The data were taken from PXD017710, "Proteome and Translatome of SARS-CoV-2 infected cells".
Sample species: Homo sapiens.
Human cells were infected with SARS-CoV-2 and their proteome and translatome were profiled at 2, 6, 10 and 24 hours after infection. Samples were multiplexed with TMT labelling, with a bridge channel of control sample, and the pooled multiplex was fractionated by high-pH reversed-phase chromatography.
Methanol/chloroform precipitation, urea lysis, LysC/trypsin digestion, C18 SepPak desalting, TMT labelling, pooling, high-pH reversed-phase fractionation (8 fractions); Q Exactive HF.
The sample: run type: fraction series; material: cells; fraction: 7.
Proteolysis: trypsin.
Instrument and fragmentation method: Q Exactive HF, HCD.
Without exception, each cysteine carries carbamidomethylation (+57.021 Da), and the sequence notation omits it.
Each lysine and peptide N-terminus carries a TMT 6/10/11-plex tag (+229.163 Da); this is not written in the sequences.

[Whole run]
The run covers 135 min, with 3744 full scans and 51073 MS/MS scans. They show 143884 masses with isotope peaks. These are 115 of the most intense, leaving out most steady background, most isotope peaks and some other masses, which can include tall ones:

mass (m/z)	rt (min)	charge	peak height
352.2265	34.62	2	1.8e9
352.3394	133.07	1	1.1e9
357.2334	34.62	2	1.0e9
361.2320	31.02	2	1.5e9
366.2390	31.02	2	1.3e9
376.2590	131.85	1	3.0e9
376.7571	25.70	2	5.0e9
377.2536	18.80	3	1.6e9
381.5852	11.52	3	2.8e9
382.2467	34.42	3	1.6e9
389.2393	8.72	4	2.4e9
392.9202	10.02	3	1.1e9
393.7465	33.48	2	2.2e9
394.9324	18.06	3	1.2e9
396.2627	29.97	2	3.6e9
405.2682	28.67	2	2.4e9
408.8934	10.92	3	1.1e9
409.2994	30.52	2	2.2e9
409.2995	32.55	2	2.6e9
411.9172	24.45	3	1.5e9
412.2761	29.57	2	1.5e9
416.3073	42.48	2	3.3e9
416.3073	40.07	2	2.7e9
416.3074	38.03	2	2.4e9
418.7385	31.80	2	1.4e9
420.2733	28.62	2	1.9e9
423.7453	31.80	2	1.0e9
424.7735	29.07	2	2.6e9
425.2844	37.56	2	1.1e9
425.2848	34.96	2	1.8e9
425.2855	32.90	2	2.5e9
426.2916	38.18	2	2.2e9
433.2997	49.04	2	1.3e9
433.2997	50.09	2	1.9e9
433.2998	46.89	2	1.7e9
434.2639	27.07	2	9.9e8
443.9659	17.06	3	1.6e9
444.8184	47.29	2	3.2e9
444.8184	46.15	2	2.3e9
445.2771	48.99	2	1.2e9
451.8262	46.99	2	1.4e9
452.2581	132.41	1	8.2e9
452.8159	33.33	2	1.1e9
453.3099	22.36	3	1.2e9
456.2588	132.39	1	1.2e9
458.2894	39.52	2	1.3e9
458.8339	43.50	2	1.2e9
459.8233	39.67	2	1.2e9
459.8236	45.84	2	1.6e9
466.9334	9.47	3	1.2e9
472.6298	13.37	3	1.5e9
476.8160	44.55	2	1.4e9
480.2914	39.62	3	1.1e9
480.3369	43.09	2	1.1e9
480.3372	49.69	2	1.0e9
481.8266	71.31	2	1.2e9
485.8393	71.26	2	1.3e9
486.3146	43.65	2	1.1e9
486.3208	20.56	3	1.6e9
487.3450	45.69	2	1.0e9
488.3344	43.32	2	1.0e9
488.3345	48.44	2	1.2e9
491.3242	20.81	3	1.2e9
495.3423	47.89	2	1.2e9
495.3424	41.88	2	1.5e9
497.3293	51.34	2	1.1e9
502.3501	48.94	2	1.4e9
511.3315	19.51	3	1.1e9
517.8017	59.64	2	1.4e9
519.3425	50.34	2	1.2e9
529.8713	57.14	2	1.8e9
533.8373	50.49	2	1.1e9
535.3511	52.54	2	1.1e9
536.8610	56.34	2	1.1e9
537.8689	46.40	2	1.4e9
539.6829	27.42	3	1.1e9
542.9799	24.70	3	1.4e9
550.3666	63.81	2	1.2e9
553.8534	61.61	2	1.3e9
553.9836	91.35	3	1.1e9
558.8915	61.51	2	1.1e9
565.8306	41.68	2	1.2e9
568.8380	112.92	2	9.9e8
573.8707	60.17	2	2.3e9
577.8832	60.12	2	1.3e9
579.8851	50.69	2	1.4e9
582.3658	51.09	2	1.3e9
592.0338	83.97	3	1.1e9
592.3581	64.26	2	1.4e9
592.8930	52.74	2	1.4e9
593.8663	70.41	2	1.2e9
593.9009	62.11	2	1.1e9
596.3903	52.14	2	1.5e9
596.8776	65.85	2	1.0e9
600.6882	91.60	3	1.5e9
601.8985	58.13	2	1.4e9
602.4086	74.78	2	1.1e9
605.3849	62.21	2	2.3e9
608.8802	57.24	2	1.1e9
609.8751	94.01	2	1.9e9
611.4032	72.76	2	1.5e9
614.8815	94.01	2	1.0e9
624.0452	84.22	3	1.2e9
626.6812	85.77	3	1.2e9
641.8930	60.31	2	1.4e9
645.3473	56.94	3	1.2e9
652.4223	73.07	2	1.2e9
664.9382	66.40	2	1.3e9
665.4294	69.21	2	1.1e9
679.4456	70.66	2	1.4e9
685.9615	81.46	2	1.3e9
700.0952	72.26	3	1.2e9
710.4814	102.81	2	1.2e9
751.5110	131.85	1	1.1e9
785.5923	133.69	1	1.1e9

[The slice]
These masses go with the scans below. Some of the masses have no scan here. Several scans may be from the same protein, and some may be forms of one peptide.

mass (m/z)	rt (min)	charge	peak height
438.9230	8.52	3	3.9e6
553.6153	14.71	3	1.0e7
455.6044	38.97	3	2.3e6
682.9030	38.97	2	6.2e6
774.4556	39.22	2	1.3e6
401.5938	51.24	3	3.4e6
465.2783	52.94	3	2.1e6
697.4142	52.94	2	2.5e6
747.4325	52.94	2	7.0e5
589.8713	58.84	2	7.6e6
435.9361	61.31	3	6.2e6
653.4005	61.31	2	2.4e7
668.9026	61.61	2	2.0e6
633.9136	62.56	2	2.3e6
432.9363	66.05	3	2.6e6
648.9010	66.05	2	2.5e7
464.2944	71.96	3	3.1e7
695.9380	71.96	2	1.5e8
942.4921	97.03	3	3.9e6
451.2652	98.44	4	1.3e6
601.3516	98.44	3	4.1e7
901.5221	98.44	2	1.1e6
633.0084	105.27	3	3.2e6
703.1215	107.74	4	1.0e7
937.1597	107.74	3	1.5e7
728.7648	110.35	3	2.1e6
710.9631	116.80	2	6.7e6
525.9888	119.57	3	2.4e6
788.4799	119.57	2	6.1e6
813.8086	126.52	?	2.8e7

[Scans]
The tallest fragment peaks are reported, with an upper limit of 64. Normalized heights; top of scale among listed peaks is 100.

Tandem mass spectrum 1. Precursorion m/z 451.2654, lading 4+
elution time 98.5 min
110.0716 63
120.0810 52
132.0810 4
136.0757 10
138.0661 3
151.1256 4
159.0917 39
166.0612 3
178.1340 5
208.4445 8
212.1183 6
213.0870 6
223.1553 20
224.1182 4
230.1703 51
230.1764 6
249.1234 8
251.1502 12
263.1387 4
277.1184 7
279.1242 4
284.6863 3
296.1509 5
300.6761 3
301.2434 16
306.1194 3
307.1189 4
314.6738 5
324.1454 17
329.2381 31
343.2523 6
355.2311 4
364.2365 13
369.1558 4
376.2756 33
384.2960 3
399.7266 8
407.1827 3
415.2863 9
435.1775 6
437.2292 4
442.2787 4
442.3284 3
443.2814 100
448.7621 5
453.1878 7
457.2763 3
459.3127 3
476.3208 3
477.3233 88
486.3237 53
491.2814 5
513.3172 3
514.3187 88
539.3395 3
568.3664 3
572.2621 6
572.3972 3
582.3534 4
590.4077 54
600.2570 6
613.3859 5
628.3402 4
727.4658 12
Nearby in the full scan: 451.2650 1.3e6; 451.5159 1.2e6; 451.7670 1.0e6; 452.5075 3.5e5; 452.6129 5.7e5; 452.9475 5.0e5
Peaks accounted for: immonium H = 110.07 | immonium F = 120.08 | immonium W = 159.09 | int(HI-CO) = 223.16 | intact tag = 230.17 | int(FE-CO) = 249.12 | int(HI) = 251.15 | int(FE) = 277.12 | int(WH-CO) = 296.15 | a1 = 301.24 | int(WH) = 324.15 | b1 = 329.24 | y4-H2O^2 = 355.23 | y4^2 = 364.24 | y1 = 376.28 | a2 = 415.29 | int(EWH-H2O) = 435.18 | int(WHI) = 437.23 | b2 = 443.28 | y5-NH3^2 = 448.76 | int(EWH) = 453.19 | y5^2 = 457.28 | y2-H2O = 459.31 | y2 = 477.32 | a3 = 486.32 | b3 = 514.32 | y3-H2O = 572.40 | y3 = 590.41 | int(FEWH) = 600.26 | b4 = 613.39 | y4 = 727.47
Leading candidate: VNAVFEWHITK
Probability: 0.99
Protein: Peroxisomal multifunctional enzyme type 2 (HSD17B4, P51659)

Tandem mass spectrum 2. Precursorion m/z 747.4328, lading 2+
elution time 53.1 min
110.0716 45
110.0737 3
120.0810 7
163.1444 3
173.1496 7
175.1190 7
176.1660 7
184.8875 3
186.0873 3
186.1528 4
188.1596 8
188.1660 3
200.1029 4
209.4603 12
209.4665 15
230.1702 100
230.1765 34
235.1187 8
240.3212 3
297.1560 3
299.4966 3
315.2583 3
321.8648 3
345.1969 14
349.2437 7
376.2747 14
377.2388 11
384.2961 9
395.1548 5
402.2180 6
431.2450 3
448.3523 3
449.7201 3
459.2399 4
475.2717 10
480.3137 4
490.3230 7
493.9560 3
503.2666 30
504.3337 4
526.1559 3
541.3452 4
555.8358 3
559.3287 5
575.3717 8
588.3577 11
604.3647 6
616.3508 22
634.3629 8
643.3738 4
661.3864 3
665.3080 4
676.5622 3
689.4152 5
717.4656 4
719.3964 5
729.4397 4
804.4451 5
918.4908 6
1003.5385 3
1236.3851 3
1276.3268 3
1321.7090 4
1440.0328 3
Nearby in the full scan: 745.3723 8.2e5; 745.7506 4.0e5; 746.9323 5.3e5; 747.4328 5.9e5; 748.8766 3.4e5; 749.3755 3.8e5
Peaks accounted for: none
Leading candidate: no confident match

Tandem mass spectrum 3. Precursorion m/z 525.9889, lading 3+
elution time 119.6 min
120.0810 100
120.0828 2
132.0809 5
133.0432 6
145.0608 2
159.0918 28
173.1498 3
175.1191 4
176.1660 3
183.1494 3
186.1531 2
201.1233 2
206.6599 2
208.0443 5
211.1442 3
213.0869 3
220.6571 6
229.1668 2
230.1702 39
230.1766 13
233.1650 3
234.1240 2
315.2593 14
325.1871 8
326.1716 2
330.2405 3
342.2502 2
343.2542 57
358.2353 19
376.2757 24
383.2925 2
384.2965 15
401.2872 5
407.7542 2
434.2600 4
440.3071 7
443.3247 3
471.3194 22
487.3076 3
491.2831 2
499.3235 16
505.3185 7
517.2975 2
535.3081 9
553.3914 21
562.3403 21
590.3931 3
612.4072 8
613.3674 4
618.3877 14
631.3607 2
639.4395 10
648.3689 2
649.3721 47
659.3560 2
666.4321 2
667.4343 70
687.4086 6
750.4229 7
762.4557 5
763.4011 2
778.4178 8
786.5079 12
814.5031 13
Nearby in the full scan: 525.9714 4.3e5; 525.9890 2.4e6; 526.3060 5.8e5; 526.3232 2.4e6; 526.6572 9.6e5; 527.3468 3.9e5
Peaks accounted for: immonium F = 120.08 | int(SG) = 145.06 | int(PL-CO) = 183.15 | int(LS) = 201.12 | int(PL) = 211.14 | intact tag = 230.17 | a1 = 315.26 | y4^2 = 325.19 | b1 = 343.25 | y1 = 376.28 | b2 = 440.31 | y2-H2O = 487.31 | y2 = 505.32 | b3 = 553.39 | y3 = 562.34 | y4-H2O = 631.36 | a4 = 639.44 | y4 = 649.37 | b4 = 667.43 | y5 = 762.46 | a5 = 786.51 | b5 = 814.50
Leading candidate: LPLNFLSGEK
Probability: 0.99
Protein: N-alpha-acetyltransferase 15, NatA auxiliary subunit (NAA15, Q9BXJ9)

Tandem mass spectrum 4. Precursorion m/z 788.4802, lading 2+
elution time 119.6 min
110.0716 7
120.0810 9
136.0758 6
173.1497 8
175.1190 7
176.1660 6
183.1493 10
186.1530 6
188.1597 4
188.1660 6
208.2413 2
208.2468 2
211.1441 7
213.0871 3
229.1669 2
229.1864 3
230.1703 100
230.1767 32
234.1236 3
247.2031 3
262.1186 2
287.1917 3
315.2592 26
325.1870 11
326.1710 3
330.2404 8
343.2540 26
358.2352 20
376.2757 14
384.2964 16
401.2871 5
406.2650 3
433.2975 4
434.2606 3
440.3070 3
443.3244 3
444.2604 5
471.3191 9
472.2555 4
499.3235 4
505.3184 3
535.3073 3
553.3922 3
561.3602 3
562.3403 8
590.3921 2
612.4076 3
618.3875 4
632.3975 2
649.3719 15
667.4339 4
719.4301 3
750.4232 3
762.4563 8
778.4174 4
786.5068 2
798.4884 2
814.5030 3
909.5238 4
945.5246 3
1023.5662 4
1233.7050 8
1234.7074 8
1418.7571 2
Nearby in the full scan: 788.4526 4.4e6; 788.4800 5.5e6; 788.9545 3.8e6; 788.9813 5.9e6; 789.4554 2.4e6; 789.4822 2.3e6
Same neutral mass as scan 3, at another charge and at about the same time. Shared peaks include scan 3's b3, b4, b5, y1, y2, y3, y4 and y5.
Peaks accounted for: immonium F = 120.08 | intact tag = 230.17 | a1 = 315.26 | int(PLN) = 325.19 | b1 = 343.25 | y1 = 376.28 | b2 = 440.31 | int(PLNF) = 472.26 | y2 = 505.32 | b3 = 553.39 | y3 = 562.34 | y4 = 649.37 | b4 = 667.43 | y5 = 762.46 | a5 = 786.51 | b5 = 814.50 | y6 = 909.52 | y7 = 1023.57 | y9 = 1233.71 | y9 iso1 = 1234.71
Leading candidate: LPLNFLSGEK
Probability: 0.99
Protein: N-alpha-acetyltransferase 15, NatA auxiliary subunit (NAA15, Q9BXJ9)

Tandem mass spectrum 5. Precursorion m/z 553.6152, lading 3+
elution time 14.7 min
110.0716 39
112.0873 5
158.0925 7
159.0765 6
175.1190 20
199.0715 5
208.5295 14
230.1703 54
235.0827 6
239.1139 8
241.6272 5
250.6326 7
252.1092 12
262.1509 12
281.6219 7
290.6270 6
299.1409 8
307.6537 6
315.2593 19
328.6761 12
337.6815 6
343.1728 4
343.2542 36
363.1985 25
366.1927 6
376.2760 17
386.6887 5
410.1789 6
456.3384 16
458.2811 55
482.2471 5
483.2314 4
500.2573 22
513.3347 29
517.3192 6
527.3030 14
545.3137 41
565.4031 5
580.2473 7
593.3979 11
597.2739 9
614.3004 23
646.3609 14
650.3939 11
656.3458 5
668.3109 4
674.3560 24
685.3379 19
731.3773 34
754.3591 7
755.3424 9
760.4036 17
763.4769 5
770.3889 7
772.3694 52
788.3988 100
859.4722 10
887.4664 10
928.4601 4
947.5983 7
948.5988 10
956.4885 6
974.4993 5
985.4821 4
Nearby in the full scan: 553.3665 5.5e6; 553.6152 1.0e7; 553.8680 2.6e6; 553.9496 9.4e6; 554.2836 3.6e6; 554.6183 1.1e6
Peaks accounted for: immonium H = 110.07 | immonium R-NH3 = 112.09 | y1-NH3 = 158.09 | int(SA) = 159.08 | y1 = 175.12 | intact tag = 230.17 | int(HT) = 239.11 | y4-H2O^2 = 241.63 | y4^2 = 250.63 | int(NH) = 252.11 | y2 = 262.15 | y5-NH3^2 = 299.14 | y5^2 = 307.65 | a1 = 315.26 | y6^2 = 343.17 | b1 = 343.25 | y3 = 363.20 | y7^2 = 386.69 | int(SANH) = 410.18 | b2 = 458.28 | y4-H2O = 482.25 | y4-NH3 = 483.23 | y4 = 500.26 | a3 = 517.32 | b3-H2O = 527.30 | b3 = 545.31 | y5-NH3 = 597.27 | y5 = 614.30 | a4 = 646.36 | b4-H2O = 656.35 | y6-NH3 = 668.31 | b4 = 674.36 | y6 = 685.34 | b5 = 731.38 | y7-H2O = 754.36 | y7-NH3 = 755.34 | a6 = 760.40 | b6-H2O = 770.39 | y7 = 772.37 | b6 = 788.40 | a7 = 859.47 | b7 = 887.47 | y9 = 928.46 | b8-H2O = 956.49 | b8 = 974.50 | y10 = 985.48
Leading candidate: IDSEGGVSANHTSR
Probability: 0.99
Protein: Peroxisomal multifunctional enzyme type 2 (HSD17B4, P51659)

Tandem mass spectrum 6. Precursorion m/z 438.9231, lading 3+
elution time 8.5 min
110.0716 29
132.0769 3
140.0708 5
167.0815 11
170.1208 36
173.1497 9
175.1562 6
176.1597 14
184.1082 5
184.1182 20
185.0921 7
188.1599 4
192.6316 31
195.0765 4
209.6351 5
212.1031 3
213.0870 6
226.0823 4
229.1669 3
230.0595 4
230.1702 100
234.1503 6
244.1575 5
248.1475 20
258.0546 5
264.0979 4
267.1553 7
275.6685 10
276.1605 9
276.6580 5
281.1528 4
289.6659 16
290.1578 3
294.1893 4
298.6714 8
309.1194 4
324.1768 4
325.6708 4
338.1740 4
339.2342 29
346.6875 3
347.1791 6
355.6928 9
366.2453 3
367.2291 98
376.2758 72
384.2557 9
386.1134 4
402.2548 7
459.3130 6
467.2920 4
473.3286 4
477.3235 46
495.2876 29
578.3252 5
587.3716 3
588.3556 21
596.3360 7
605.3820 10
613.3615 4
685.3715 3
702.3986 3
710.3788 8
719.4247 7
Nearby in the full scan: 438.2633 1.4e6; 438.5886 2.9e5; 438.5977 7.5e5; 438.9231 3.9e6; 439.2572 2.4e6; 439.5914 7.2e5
Peaks accounted for: immonium H = 110.07 | b1^2 = 184.12 | intact tag = 230.17 | b2^2 = 248.15 | b3-H2O^2 = 289.67 | b3-NH3^2 = 290.16 | y3-H2O^2 = 294.19 | b3^2 = 298.67 | a1 = 339.23 | b4-H2O^2 = 346.69 | b4-NH3^2 = 347.18 | b4^2 = 355.69 | b1 = 367.23 | y1 = 376.28 | y2-H2O = 459.31 | a2 = 467.29 | y2 = 477.32 | b2 = 495.29 | b3-H2O = 578.33 | y3-H2O = 587.37 | y3-NH3 = 588.36 | b3 = 596.34 | y3 = 605.38 | y4-NH3 = 702.40 | b4 = 710.38 | y4 = 719.42
Leading candidate: HQTNQTK
Probability: 0.99
Protein: Sorting nexin-13 (SNX13, Q9Y5W8)

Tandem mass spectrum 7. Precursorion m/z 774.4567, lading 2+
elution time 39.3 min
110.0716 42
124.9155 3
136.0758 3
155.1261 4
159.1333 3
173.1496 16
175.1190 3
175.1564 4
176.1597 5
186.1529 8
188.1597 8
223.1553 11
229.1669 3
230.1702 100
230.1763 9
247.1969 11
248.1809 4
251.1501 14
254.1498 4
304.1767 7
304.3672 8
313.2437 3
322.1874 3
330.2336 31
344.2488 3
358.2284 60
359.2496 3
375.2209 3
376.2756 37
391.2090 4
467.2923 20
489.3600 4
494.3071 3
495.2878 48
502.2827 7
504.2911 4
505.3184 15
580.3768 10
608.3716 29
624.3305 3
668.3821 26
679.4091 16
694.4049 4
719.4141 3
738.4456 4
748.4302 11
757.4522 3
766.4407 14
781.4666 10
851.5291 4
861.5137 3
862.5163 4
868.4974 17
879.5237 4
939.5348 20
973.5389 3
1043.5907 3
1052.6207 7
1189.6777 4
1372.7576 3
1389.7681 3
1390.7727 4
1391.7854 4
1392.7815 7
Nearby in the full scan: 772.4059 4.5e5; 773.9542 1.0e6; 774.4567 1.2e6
Peaks accounted for: immonium H = 110.07 | immonium Y = 136.08 | int(HL-CO) = 223.16 | intact tag = 230.17 | int(HL) = 251.15 | int(HLA) = 322.19 | a1 = 330.23 | b1 = 358.23 | y1-NH3 = 359.25 | y1 = 376.28 | a2 = 467.29 | b2 = 495.29 | y2 = 505.32 | a3 = 580.38 | b3 = 608.37 | y3 = 668.38 | b4 = 679.41 | a5 = 738.45 | b5-H2O = 748.43 | b5 = 766.44 | y4 = 781.47 | a6 = 851.53 | b6-H2O = 861.51 | b6-H2O iso1 = 862.52 | y5 = 868.50 | b6 = 879.52 | y6 = 939.53 | y7 = 1052.62 | y8 = 1189.68
Leading candidate: QHLASIYEK selected as M+1
Probability: 0.99
Protein: COP9 signalosome complex subunit 4 (COPS4, Q9BT78)

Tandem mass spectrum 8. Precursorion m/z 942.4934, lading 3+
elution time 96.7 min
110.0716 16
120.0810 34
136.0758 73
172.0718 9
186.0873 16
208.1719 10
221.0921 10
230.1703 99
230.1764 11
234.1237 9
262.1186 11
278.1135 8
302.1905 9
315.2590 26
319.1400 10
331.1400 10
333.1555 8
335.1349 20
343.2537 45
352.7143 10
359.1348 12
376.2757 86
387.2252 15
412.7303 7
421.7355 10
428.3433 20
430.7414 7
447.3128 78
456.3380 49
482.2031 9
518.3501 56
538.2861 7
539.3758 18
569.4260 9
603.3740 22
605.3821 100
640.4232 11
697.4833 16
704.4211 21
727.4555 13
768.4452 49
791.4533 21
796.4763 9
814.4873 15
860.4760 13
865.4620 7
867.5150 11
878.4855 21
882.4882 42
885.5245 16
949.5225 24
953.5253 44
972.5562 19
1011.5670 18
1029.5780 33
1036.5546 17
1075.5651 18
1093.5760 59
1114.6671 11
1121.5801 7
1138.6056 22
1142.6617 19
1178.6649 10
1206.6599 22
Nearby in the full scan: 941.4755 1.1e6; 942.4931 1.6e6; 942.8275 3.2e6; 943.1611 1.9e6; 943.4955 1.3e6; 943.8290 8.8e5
Peaks accounted for: immonium F = 120.08 | immonium Y = 136.08 | int(GN) = 172.07 | int(GQ) = 186.09 | int(YG) = 221.09 | intact tag = 230.17 | int(NF-CO) = 234.12 | int(NF) = 262.12 | int(NY) = 278.11 | a1 = 315.26 | int(GNF) = 319.14 | int(FGQ) = 333.16 | int(YGN) = 335.13 | b1 = 343.25 | y1 = 376.28 | a2 = 428.34 | y2 = 447.31 | b2 = 456.34 | int(YGNF) = 482.20 | y3 = 518.35 | b3-CH4SO = 539.38 | b3 = 603.37 | y4 = 605.38 | b4-CH4SO = 640.42 | b4 = 704.42 | b5-CH4SO = 727.46 | y5 = 768.45 | b5 = 791.45 | b6-CH4SO = 814.49 | b6-H2O = 860.48 | y6-NH3 = 865.46 | b6 = 878.49 | y6 = 882.49 | b7-CH4SO = 885.52 | b7 = 949.52 | y7 = 953.53 | b8-CH4SO = 972.56 | b9-CH4SO = 1029.58 | b8 = 1036.55 | b9-H2O = 1075.57 | b9 = 1093.58 | y9-NH3 = 1121.58 | y9 = 1138.61 | b10-CH4SO = 1142.66 | a10 = 1178.66 | b10 = 1206.66
Leading candidate: IIM(+15.99)TSSASGIYGNFGQANYSAAK
Probability: 0.99
Protein: Peroxisomal multifunctional enzyme type 2 (HSD17B4, P51659)

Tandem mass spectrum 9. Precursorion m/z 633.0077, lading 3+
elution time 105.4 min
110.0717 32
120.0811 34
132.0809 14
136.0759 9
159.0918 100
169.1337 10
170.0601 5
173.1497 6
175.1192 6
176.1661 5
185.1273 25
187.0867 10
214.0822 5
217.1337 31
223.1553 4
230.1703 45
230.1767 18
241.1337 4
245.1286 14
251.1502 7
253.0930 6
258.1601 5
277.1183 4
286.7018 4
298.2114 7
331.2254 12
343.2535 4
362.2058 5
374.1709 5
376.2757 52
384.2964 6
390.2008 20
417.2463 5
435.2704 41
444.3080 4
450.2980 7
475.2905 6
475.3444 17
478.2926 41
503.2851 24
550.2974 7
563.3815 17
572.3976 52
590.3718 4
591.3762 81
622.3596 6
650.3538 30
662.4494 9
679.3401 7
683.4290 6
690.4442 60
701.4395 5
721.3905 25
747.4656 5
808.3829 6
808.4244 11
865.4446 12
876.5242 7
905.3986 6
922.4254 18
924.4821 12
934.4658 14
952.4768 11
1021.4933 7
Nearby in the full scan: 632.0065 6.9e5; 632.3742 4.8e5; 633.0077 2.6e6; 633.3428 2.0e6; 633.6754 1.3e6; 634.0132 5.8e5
Peaks accounted for: none
Leading candidate: no reliable match

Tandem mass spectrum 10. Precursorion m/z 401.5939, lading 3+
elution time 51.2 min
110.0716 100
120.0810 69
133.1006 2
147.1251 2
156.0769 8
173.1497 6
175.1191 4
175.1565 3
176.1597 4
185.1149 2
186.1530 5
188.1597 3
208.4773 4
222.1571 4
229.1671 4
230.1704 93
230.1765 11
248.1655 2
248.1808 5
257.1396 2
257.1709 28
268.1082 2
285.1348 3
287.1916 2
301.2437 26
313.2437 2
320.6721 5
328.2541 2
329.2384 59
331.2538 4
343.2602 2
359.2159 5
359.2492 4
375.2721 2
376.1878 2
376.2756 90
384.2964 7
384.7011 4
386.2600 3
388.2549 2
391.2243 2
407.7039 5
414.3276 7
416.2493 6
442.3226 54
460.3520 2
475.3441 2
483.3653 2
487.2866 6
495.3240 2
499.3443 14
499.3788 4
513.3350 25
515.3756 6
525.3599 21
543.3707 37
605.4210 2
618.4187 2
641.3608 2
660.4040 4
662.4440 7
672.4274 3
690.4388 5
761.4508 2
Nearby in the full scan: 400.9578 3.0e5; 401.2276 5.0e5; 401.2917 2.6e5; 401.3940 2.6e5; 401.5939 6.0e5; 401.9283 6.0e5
Peaks accounted for: none
Leading candidate: unidentified

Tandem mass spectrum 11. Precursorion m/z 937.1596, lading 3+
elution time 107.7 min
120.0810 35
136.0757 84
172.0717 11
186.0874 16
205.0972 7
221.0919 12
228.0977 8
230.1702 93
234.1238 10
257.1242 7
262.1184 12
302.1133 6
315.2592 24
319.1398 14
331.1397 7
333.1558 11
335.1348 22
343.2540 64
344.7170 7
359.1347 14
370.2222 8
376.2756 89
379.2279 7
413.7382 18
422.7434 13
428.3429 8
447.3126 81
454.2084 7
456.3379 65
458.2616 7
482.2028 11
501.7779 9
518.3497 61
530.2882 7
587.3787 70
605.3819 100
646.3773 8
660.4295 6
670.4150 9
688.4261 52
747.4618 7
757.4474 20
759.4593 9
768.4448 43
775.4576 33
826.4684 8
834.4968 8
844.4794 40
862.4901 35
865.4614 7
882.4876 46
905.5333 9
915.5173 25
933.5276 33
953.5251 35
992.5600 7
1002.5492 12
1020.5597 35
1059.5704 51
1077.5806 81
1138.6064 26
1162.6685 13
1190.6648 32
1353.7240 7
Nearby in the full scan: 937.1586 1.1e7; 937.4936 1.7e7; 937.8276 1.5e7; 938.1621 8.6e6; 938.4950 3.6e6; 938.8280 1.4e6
Against scan 8, the neutral mass is about 16.00 Da lighter. Recurring here: scan 8's y1, y2, y3, y4, y5, y6, y7 and y9. Shifted by that mass: scan 8's b3 to 587.38, b4 to 688.43, b5 to 775.46, b6 to 862.49, b7 to 933.53.
Peaks accounted for: immonium F = 120.08 | immonium Y = 136.08 | int(GN) = 172.07 | int(GQ) = 186.09 | int(FG) = 205.10 | int(YG) = 221.09 | intact tag = 230.17 | int(NF-CO) = 234.12 | int(GQA) = 257.12 | int(NF) = 262.12 | a1 = 315.26 | int(GNF) = 319.14 | int(FGQ) = 333.16 | int(YGN) = 335.13 | b1 = 343.25 | y1 = 376.28 | a2 = 428.34 | y2 = 447.31 | b2 = 456.34 | int(YGNF) = 482.20 | y3 = 518.35 | b3 = 587.38 | y4 = 605.38 | a4 = 660.43 | b4-H2O = 670.42 | b4 = 688.43 | a5 = 747.46 | b5-H2O = 757.45 | y5 = 768.44 | b5 = 775.46 | a6 = 834.50 | b6-H2O = 844.48 | b6 = 862.49 | y6-NH3 = 865.46 | y6 = 882.49 | a7 = 905.53 | b7-H2O = 915.52 | b7 = 933.53 | y7 = 953.53 | a8 = 992.56 | b8-H2O = 1002.55 | b8 = 1020.56 | b9-H2O = 1059.57 | b9 = 1077.58 | y9 = 1138.61 | a10 = 1162.67 | b10 = 1190.66 | b11 = 1353.72
Leading candidate: IIMTSSASGIYGNFGQANYSAAK
Probability: 0.99
Protein: Peroxisomal multifunctional enzyme type 2 (HSD17B4, P51659)

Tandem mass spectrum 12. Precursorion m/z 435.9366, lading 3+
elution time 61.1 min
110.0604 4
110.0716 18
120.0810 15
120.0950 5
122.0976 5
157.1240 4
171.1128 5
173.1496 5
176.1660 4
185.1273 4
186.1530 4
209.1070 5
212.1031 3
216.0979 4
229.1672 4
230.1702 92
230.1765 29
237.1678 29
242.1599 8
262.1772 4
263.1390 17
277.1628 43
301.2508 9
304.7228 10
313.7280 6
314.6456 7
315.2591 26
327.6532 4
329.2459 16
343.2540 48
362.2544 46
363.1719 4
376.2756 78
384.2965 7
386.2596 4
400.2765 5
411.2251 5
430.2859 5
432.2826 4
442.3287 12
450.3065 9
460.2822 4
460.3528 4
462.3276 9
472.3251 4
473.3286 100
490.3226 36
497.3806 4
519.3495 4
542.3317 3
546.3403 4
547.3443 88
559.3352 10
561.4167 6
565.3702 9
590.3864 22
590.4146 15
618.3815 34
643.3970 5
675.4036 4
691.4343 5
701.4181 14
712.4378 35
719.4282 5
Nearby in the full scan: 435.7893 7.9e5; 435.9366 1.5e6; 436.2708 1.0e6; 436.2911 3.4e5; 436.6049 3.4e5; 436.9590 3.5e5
Peaks accounted for: immonium F = 120.08 | int(NP) = 212.10 | int(TN) = 216.10 | intact tag = 230.17 | y2^2 = 237.17 | a1 = 315.26 | b1 = 343.25 | y1 = 376.28 | a2 = 462.33 | y2 = 473.33 | b2 = 490.32 | a3 = 519.35 | b3 = 547.34 | a4 = 590.39 | b4 = 618.38 | a5 = 691.43 | b5-H2O = 701.42 | b5 = 719.43
Leading candidate: LFGATNPK
Probability: 0.99
Protein: N-alpha-acetyltransferase 15, NatA auxiliary subunit (NAA15, Q9BXJ9)

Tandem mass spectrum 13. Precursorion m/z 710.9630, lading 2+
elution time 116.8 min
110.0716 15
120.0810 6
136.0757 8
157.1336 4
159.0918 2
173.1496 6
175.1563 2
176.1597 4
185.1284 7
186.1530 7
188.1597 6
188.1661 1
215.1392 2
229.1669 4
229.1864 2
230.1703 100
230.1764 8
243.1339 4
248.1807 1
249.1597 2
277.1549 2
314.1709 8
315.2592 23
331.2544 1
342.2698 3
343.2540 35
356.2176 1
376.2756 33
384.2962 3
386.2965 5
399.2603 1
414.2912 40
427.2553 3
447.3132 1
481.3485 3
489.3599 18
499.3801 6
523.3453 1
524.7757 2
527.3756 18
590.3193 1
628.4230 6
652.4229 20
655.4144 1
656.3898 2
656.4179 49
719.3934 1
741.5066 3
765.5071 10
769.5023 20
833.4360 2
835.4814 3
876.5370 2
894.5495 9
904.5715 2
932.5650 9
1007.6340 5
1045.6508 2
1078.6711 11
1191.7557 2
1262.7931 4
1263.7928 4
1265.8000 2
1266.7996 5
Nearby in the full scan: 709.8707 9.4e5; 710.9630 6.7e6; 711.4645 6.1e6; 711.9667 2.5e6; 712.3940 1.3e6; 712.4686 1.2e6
Peaks accounted for: immonium Y = 136.08 | int(AI-CO) = 157.13 | int(AI) = 185.13 | int(IE-CO) = 215.14 | intact tag = 230.17 | int(IE) = 243.13 | int(IY-CO) = 249.16 | int(IY) = 277.15 | int(AIE) = 314.17 | a1 = 315.26 | b1 = 343.25 | int(IEI) = 356.22 | y1 = 376.28 | a2 = 386.30 | b2 = 414.29 | int(AIEI) = 427.26 | y2 = 489.36 | a3 = 499.38 | b3 = 527.38 | a4 = 628.42 | y3 = 652.42 | b4 = 656.42 | a5 = 741.51 | y4 = 765.51 | b5 = 769.50 | y5-H2O = 876.54 | y5 = 894.55 | a6 = 904.57 | b6 = 932.57 | y6 = 1007.63 | b7 = 1045.65 | y7 = 1078.67
Leading candidate: IAIEIYLK
Probability: 0.99
Protein: N-alpha-acetyltransferase 15, NatA auxiliary subunit (NAA15, Q9BXJ9)

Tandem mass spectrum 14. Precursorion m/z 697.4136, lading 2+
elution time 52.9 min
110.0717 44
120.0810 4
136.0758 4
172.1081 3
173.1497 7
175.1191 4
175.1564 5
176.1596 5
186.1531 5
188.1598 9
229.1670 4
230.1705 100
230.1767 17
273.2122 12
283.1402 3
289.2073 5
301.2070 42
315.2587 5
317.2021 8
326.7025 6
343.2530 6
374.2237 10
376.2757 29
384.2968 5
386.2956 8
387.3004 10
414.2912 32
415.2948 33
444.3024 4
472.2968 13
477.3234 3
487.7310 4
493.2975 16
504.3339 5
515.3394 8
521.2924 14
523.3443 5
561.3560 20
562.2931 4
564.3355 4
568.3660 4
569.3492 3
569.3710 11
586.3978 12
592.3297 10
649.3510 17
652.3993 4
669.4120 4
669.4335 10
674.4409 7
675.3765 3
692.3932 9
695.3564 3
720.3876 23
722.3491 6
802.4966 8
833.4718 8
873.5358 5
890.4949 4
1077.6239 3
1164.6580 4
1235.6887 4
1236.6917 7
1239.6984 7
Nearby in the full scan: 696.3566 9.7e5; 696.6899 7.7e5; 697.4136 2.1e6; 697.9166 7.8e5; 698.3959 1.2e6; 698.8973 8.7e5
Peaks accounted for: immonium F = 120.08 | intact tag = 230.17 | a1 = 289.21 | b1 = 317.20 | b2 = 374.22 | y1 = 376.28 | a3 = 493.30 | y2 = 504.33 | b3 = 521.29 | y3 = 561.36 | a4 = 564.34 | b4 = 592.33 | b5 = 649.35 | y4 = 674.44 | a6 = 692.39 | b6 = 720.39 | y6 = 802.50 | b7 = 833.47 | y7 = 873.54 | b8 = 890.49 | y9 = 1077.62
Leading candidate: SGFAGAIGQK
Probability: 0.99
Protein: Peroxisomal multifunctional enzyme type 2 (HSD17B4, P51659)

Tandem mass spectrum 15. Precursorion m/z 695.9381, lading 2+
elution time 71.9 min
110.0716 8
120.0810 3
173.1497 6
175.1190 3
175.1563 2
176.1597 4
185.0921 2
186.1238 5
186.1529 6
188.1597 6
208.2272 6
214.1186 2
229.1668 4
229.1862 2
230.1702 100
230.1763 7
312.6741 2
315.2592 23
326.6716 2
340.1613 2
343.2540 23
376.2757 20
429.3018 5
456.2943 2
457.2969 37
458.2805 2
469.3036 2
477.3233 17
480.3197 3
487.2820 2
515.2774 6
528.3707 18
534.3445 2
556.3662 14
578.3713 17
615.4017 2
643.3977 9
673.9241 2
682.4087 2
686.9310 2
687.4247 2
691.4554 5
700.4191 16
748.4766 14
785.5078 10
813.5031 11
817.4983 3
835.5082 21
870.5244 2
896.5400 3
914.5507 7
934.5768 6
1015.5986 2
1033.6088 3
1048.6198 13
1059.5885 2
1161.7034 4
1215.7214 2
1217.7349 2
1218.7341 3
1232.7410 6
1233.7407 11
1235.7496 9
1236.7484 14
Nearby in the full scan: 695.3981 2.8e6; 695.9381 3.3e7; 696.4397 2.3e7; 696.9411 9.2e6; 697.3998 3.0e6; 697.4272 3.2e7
Peaks accounted for: int(NV-CO) = 186.12 | int(NV) = 214.12 | intact tag = 230.17 | a1 = 315.26 | b1 = 343.25 | y1 = 376.28 | a2 = 429.30 | b2 = 457.30 | y2 = 477.32 | a3 = 528.37 | b3 = 556.37 | y3 = 578.37 | a4 = 615.40 | b4 = 643.40 | b5-H2O = 682.41 | precursor-H2O^2 = 686.93 | precursor-NH3^2 = 687.42 | y4 = 691.46 | b5 = 700.42 | y5 = 748.48 | a6 = 785.51 | b6 = 813.50 | y6-H2O = 817.50 | y6 = 835.51 | b7-H2O = 896.54 | b7 = 914.55 | y7 = 934.58 | b8 = 1015.60 | y8 = 1048.62
Leading candidate: INVSGLTTK
Probability: 0.99
Protein: Aspartate aminotransferase, cytoplasmic (GOT1, P17174)

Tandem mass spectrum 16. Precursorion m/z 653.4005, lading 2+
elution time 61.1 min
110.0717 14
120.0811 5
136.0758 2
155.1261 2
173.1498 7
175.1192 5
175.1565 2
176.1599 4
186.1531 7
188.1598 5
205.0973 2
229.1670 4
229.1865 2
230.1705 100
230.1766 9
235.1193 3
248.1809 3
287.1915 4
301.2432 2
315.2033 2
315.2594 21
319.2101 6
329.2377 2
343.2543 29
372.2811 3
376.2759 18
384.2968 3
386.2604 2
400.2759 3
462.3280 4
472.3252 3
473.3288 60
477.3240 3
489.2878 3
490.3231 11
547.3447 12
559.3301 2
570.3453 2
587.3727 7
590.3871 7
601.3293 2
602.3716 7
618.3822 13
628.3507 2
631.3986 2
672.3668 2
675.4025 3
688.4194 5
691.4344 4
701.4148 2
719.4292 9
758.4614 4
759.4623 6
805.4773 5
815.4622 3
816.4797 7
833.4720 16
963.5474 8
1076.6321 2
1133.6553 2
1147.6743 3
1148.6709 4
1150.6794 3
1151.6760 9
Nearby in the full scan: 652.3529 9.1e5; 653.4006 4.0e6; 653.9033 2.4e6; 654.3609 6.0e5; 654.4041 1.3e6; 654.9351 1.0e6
The same neutral mass as scan 12, in a different charge state and at about the same time. The peaks in common include scan 12's b1, b2, b3, b4, b5, y1 and y2.
Peaks accounted for: immonium F = 120.08 | int(FG) = 205.10 | intact tag = 230.17 | a1 = 315.26 | b1 = 343.25 | y1 = 376.28 | a2 = 462.33 | y2 = 473.33 | b2 = 490.32 | b3 = 547.34 | y3-NH3 = 570.35 | y3 = 587.37 | a4 = 590.39 | b4 = 618.38 | y4 = 688.42 | a5 = 691.43 | b5-H2O = 701.41 | b5 = 719.43 | y5 = 759.46 | a6 = 805.48 | b6-H2O = 815.46 | y6 = 816.48 | b6 = 833.47 | y7 = 963.55
Leading candidate: LFGATNPK
Probability: 0.99
Protein: N-alpha-acetyltransferase 15, NatA auxiliary subunit (NAA15, Q9BXJ9)

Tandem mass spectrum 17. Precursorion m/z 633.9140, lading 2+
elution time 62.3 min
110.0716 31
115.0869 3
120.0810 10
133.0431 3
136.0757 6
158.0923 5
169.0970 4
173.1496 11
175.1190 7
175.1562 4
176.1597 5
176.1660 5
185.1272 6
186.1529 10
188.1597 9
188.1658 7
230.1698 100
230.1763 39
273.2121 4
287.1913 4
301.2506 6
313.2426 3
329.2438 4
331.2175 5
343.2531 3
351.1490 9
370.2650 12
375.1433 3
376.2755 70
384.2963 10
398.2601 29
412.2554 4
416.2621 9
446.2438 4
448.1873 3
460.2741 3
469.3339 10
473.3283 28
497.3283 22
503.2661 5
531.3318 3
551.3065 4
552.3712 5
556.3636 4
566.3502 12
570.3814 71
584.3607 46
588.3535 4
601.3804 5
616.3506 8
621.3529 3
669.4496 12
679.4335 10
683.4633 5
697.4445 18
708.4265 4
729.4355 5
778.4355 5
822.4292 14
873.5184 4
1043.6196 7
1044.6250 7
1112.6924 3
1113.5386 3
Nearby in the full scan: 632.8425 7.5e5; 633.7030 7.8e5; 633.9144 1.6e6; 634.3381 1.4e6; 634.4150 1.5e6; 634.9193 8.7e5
Peaks accounted for: intact tag = 230.17 | a2 = 370.27 | y1 = 376.28 | b2 = 398.26 | a3 = 469.33 | y2 = 473.33 | b3 = 497.33 | y3-H2O = 552.37 | a4 = 556.36 | b4-H2O = 566.35 | y3 = 570.38 | b4 = 584.36 | a5 = 669.45 | b5-H2O = 679.43 | y4 = 683.46 | b5 = 697.44
Leading candidate: PAVSLPPK
Probability: 0.99
Protein: N-alpha-acetyltransferase 15, NatA auxiliary subunit (NAA15, Q9BXJ9)

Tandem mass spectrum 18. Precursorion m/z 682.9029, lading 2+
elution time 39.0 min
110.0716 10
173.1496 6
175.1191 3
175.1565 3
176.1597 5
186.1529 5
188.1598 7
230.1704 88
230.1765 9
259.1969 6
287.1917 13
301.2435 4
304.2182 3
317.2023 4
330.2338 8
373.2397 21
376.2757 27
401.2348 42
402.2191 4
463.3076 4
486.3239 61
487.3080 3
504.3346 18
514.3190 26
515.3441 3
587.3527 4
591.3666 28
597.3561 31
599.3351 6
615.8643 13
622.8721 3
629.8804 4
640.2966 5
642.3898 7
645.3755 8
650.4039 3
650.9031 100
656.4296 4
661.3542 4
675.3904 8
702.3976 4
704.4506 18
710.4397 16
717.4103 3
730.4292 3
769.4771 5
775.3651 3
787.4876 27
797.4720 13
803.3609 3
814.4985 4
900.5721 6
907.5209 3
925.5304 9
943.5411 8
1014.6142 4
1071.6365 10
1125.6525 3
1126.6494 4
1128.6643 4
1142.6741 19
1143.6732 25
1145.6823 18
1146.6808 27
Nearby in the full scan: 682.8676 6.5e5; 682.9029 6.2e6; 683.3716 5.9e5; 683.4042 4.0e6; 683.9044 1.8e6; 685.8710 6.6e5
Peaks accounted for: intact tag = 230.17 | a1 = 259.20 | b1 = 287.19 | a2 = 373.24 | y1 = 376.28 | b2 = 401.23 | a3 = 486.32 | y2-NH3 = 487.31 | y2 = 504.33 | b3 = 514.32 | y3 = 591.37 | b4-CH4SO = 597.36 | precursor-CH4SO^2 = 650.90 | b4 = 661.35 | y4 = 704.45 | b5-CH4SO = 710.44 | y5-CH4SO = 787.49 | b6-CH4SO = 797.47 | y6-CH4SO = 900.57 | b7-CH4SO = 925.53 | y7-CH4SO = 1014.61
Leading candidate: GNIM(+15.99)LSQK
Probability: 0.99
Protein: Peroxisomal multifunctional enzyme type 2 (HSD17B4, P51659)

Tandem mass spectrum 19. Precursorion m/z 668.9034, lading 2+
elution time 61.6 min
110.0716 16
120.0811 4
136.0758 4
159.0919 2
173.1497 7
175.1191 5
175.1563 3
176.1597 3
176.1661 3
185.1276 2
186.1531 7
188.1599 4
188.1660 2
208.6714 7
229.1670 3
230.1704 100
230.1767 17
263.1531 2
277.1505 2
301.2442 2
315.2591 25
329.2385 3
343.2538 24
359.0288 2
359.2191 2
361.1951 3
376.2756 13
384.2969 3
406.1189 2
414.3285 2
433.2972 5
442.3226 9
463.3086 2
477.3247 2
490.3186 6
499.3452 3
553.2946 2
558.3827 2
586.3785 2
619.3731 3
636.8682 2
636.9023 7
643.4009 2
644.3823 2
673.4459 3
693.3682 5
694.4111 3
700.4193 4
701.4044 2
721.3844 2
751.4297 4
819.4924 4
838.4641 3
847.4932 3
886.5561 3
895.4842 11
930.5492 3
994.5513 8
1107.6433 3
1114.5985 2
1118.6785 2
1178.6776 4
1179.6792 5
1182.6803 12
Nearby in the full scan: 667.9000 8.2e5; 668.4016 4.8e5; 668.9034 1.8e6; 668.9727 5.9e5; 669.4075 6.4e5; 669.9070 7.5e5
Peaks accounted for: immonium F = 120.08 | intact tag = 230.17 | a1 = 315.26 | b1 = 343.25 | y1 = 376.28 | a2 = 414.33 | y2 = 433.30 | b2 = 442.32 | y3 = 490.32 | b3 = 499.35 | a4 = 558.38 | b4 = 586.38 | y4-H2O = 619.37 | b5 = 643.40 | y5 = 694.41 | b6 = 700.42 | y6 = 751.43 | a7 = 819.49 | y7 = 838.46 | b7 = 847.49 | y8 = 895.48 | y9 = 994.55
Leading candidate: LVGSGGFGGK
Probability: 0.99
Protein: Peroxisomal multifunctional enzyme type 2 (HSD17B4, P51659)

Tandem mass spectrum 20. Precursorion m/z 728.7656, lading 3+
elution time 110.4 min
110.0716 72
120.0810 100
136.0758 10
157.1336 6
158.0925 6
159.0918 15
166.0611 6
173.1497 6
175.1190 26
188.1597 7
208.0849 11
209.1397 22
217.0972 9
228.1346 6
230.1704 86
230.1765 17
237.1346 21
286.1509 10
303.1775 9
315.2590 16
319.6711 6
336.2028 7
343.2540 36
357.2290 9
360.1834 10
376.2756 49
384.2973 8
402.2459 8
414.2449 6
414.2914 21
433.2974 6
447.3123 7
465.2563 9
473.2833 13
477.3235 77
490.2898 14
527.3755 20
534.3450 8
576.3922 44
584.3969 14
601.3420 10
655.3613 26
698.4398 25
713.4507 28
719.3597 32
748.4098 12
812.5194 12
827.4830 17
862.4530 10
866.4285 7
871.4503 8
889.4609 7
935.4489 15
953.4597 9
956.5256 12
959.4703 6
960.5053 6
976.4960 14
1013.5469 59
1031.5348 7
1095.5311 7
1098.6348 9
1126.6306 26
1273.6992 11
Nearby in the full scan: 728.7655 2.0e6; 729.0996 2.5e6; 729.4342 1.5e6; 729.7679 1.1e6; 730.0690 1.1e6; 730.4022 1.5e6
Peaks accounted for: immonium H = 110.07 | immonium F = 120.08 | int(VH-CO) = 209.14 | intact tag = 230.17 | int(VH) = 237.13 | a1 = 315.26 | int(VVH) = 336.20 | b1 = 343.25 | y4^2 = 357.23 | y1 = 376.28 | b2 = 414.29 | y2 = 477.32 | b3 = 527.38 | y3 = 576.39 | b4 = 584.40 | b5 = 698.44 | y4 = 713.45 | y5 = 812.52 | b6 = 827.48 | b7 = 956.53 | b8 = 1013.55 | a9 = 1098.63 | b9 = 1126.63 | b10 = 1273.70
Leading candidate: IALGNEEGLFVVHVTK
Probability: 0.99
Protein: Serine/threonine-protein kinase MRCK alpha (CDC42BPA, Q5VT25)

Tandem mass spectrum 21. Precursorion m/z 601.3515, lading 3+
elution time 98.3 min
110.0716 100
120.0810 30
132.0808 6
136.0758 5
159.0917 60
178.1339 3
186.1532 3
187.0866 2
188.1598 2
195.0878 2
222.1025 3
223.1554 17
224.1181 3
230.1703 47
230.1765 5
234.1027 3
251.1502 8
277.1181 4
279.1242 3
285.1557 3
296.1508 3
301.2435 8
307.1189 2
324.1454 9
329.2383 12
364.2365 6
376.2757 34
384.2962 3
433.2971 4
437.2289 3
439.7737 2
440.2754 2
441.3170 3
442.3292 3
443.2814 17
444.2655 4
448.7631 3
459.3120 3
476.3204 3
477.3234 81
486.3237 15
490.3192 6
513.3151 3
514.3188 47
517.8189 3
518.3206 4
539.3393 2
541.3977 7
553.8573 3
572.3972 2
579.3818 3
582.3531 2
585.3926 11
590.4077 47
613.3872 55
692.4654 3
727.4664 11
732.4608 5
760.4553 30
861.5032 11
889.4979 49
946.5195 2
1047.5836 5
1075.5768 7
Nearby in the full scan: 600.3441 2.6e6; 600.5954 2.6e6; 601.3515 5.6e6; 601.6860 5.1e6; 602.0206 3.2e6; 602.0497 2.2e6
The same neutral mass as scan 1, at another charge and at about the same time. Recurring here: scan 1's b2, b3, b4, y1, y2, y3, y4 and y4^2.
Peaks accounted for: immonium H = 110.07 | immonium F = 120.08 | immonium W = 159.09 | int(HI-CO) = 223.16 | intact tag = 230.17 | int(HI) = 251.15 | int(FE) = 277.12 | int(NAV) = 285.16 | int(WH-CO) = 296.15 | a1 = 301.24 | int(WH) = 324.15 | b1 = 329.24 | y4^2 = 364.24 | y1 = 376.28 | int(WHI) = 437.23 | b2 = 443.28 | y5-NH3^2 = 448.76 | y2-H2O = 459.31 | y2 = 477.32 | a3 = 486.32 | b3 = 514.32 | y3-H2O = 572.40 | a4 = 585.39 | y3 = 590.41 | b4 = 613.39 | y4 = 727.47 | a5 = 732.46 | b5 = 760.46 | a6 = 861.50 | b6 = 889.50 | a7 = 1047.58 | b7 = 1075.58
Leading candidate: VNAVFEWHITK
Probability: 0.99
Protein: Peroxisomal multifunctional enzyme type 2 (HSD17B4, P51659)

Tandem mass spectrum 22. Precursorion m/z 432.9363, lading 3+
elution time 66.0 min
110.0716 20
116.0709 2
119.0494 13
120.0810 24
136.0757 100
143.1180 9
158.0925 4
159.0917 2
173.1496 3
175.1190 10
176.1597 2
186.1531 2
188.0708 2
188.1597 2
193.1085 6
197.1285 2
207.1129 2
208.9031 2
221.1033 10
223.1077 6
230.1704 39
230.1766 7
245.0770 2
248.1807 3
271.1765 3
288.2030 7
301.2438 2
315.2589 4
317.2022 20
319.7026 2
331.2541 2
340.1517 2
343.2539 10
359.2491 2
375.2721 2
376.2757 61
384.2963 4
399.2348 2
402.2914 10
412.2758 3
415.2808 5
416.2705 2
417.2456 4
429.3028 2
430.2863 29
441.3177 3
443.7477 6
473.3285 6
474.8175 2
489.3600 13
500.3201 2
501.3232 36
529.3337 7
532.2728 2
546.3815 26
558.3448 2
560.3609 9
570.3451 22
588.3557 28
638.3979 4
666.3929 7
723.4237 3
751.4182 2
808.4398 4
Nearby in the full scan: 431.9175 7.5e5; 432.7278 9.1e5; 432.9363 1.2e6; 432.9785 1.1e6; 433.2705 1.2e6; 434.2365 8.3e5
Peaks accounted for: immonium Y = 136.08 | intact tag = 230.17 | b1 = 317.20 | y1-NH3 = 359.25 | y1 = 376.28 | a2 = 402.29 | b2-H2O = 412.28 | b2 = 430.29 | a3 = 473.33 | y2 = 489.36 | b3 = 501.32 | y3 = 546.38 | a4 = 560.36 | b4-H2O = 570.35 | b4 = 588.36 | a5 = 723.42 | b5 = 751.42 | b6 = 808.44
Leading candidate: SLASYGLK
Probability: 0.99
Protein: Protein DDI1 homolog 2 (DDI2, Q5TDH0)

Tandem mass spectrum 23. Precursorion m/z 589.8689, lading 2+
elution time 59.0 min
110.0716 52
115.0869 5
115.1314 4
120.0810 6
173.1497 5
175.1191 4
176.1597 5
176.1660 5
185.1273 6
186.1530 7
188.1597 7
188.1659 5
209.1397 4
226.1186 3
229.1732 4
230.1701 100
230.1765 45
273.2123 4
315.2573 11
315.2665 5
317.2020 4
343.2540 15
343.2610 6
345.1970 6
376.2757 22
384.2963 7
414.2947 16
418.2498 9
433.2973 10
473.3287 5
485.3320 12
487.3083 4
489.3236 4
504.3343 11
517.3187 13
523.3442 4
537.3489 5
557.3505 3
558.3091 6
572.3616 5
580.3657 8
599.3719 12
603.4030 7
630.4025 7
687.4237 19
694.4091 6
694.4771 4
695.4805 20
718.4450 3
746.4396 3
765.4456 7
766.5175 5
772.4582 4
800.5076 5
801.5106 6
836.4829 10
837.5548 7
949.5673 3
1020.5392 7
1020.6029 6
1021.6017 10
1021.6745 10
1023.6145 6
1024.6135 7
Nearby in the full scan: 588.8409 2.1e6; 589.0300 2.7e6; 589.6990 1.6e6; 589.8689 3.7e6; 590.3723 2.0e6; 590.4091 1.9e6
Peaks accounted for: immonium F = 120.08 | intact tag = 230.17 | a1 = 315.26 | b1 = 343.25 | y1 = 376.28 | b2 = 414.29 | y2 = 433.30 | b3 = 485.33 | y3 = 580.37 | b4 = 599.37 | y4 = 694.41 | a5 = 718.45 | b5 = 746.44 | y5 = 765.45 | y6 = 836.48
Leading candidate: LAANFGK
Probability: 0.99
Protein: Sorting nexin-13 (SNX13, Q9Y5W8)

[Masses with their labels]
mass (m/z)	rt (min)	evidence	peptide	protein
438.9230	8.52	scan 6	HQTNQTK	SNX13
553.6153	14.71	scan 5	IDSEGGVSANHTSR	HSD17B4
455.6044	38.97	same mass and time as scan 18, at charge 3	GNIM(+15.99)LSQK	HSD17B4
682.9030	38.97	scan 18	GNIM(+15.99)LSQK	HSD17B4
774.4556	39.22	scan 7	QHLASIYEK selected as M+1	COPS4
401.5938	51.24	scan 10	unknown	-
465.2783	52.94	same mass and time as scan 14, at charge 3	SGFAGAIGQK	HSD17B4
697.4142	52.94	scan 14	SGFAGAIGQK	HSD17B4
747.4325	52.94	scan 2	unknown	-
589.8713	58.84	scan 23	LAANFGK	SNX13
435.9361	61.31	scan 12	LFGATNPK	NAA15
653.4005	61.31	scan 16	LFGATNPK	NAA15
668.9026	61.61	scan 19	LVGSGGFGGK	HSD17B4
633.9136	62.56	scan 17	PAVSLPPK	NAA15
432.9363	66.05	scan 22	SLASYGLK	DDI2
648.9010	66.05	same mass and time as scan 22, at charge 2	SLASYGLK	DDI2
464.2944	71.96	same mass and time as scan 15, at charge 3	INVSGLTTK	GOT1
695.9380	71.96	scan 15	INVSGLTTK	GOT1
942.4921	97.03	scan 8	IIM(+15.99)TSSASGIYGNFGQANYSAAK	HSD17B4
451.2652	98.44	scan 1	VNAVFEWHITK	HSD17B4
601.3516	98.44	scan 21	VNAVFEWHITK	HSD17B4
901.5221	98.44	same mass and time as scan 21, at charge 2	VNAVFEWHITK	HSD17B4
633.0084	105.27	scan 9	unknown	-
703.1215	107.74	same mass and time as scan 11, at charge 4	IIMTSSASGIYGNFGQANYSAAK	HSD17B4
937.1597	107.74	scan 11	IIMTSSASGIYGNFGQANYSAAK	HSD17B4
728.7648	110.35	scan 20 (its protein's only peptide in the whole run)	IALGNEEGLFVVHVTK	CDC42BPA (rests on one peptide)
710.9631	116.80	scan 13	IAIEIYLK	NAA15
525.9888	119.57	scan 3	LPLNFLSGEK	NAA15
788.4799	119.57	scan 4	LPLNFLSGEK	NAA15
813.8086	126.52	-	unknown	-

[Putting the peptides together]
- Scans 1, 5, 8, 11, 14, 18, 19 and 21: 6 peptides of Peroxisomal multifunctional enzyme type 2 (HSD17B4, P51659). These scans cover residues 146-168, 302-315, 322-331, 463-472, 646-656 and 718-725 of its 736 residues.
- Scans 3, 4, 12, 13, 16 and 17: 4 peptides of N-alpha-acetyltransferase 15, NatA auxiliary subunit (NAA15, Q9BXJ9). These scans cover residues 2-9, 296-305, 560-567 and 741-748 of its 866 residues.
- Scans 6 and 23: 2 peptides of Sorting nexin-13 (SNX13, Q9Y5W8). These scans cover residues 362-368 and 429-435 of its 968 residues.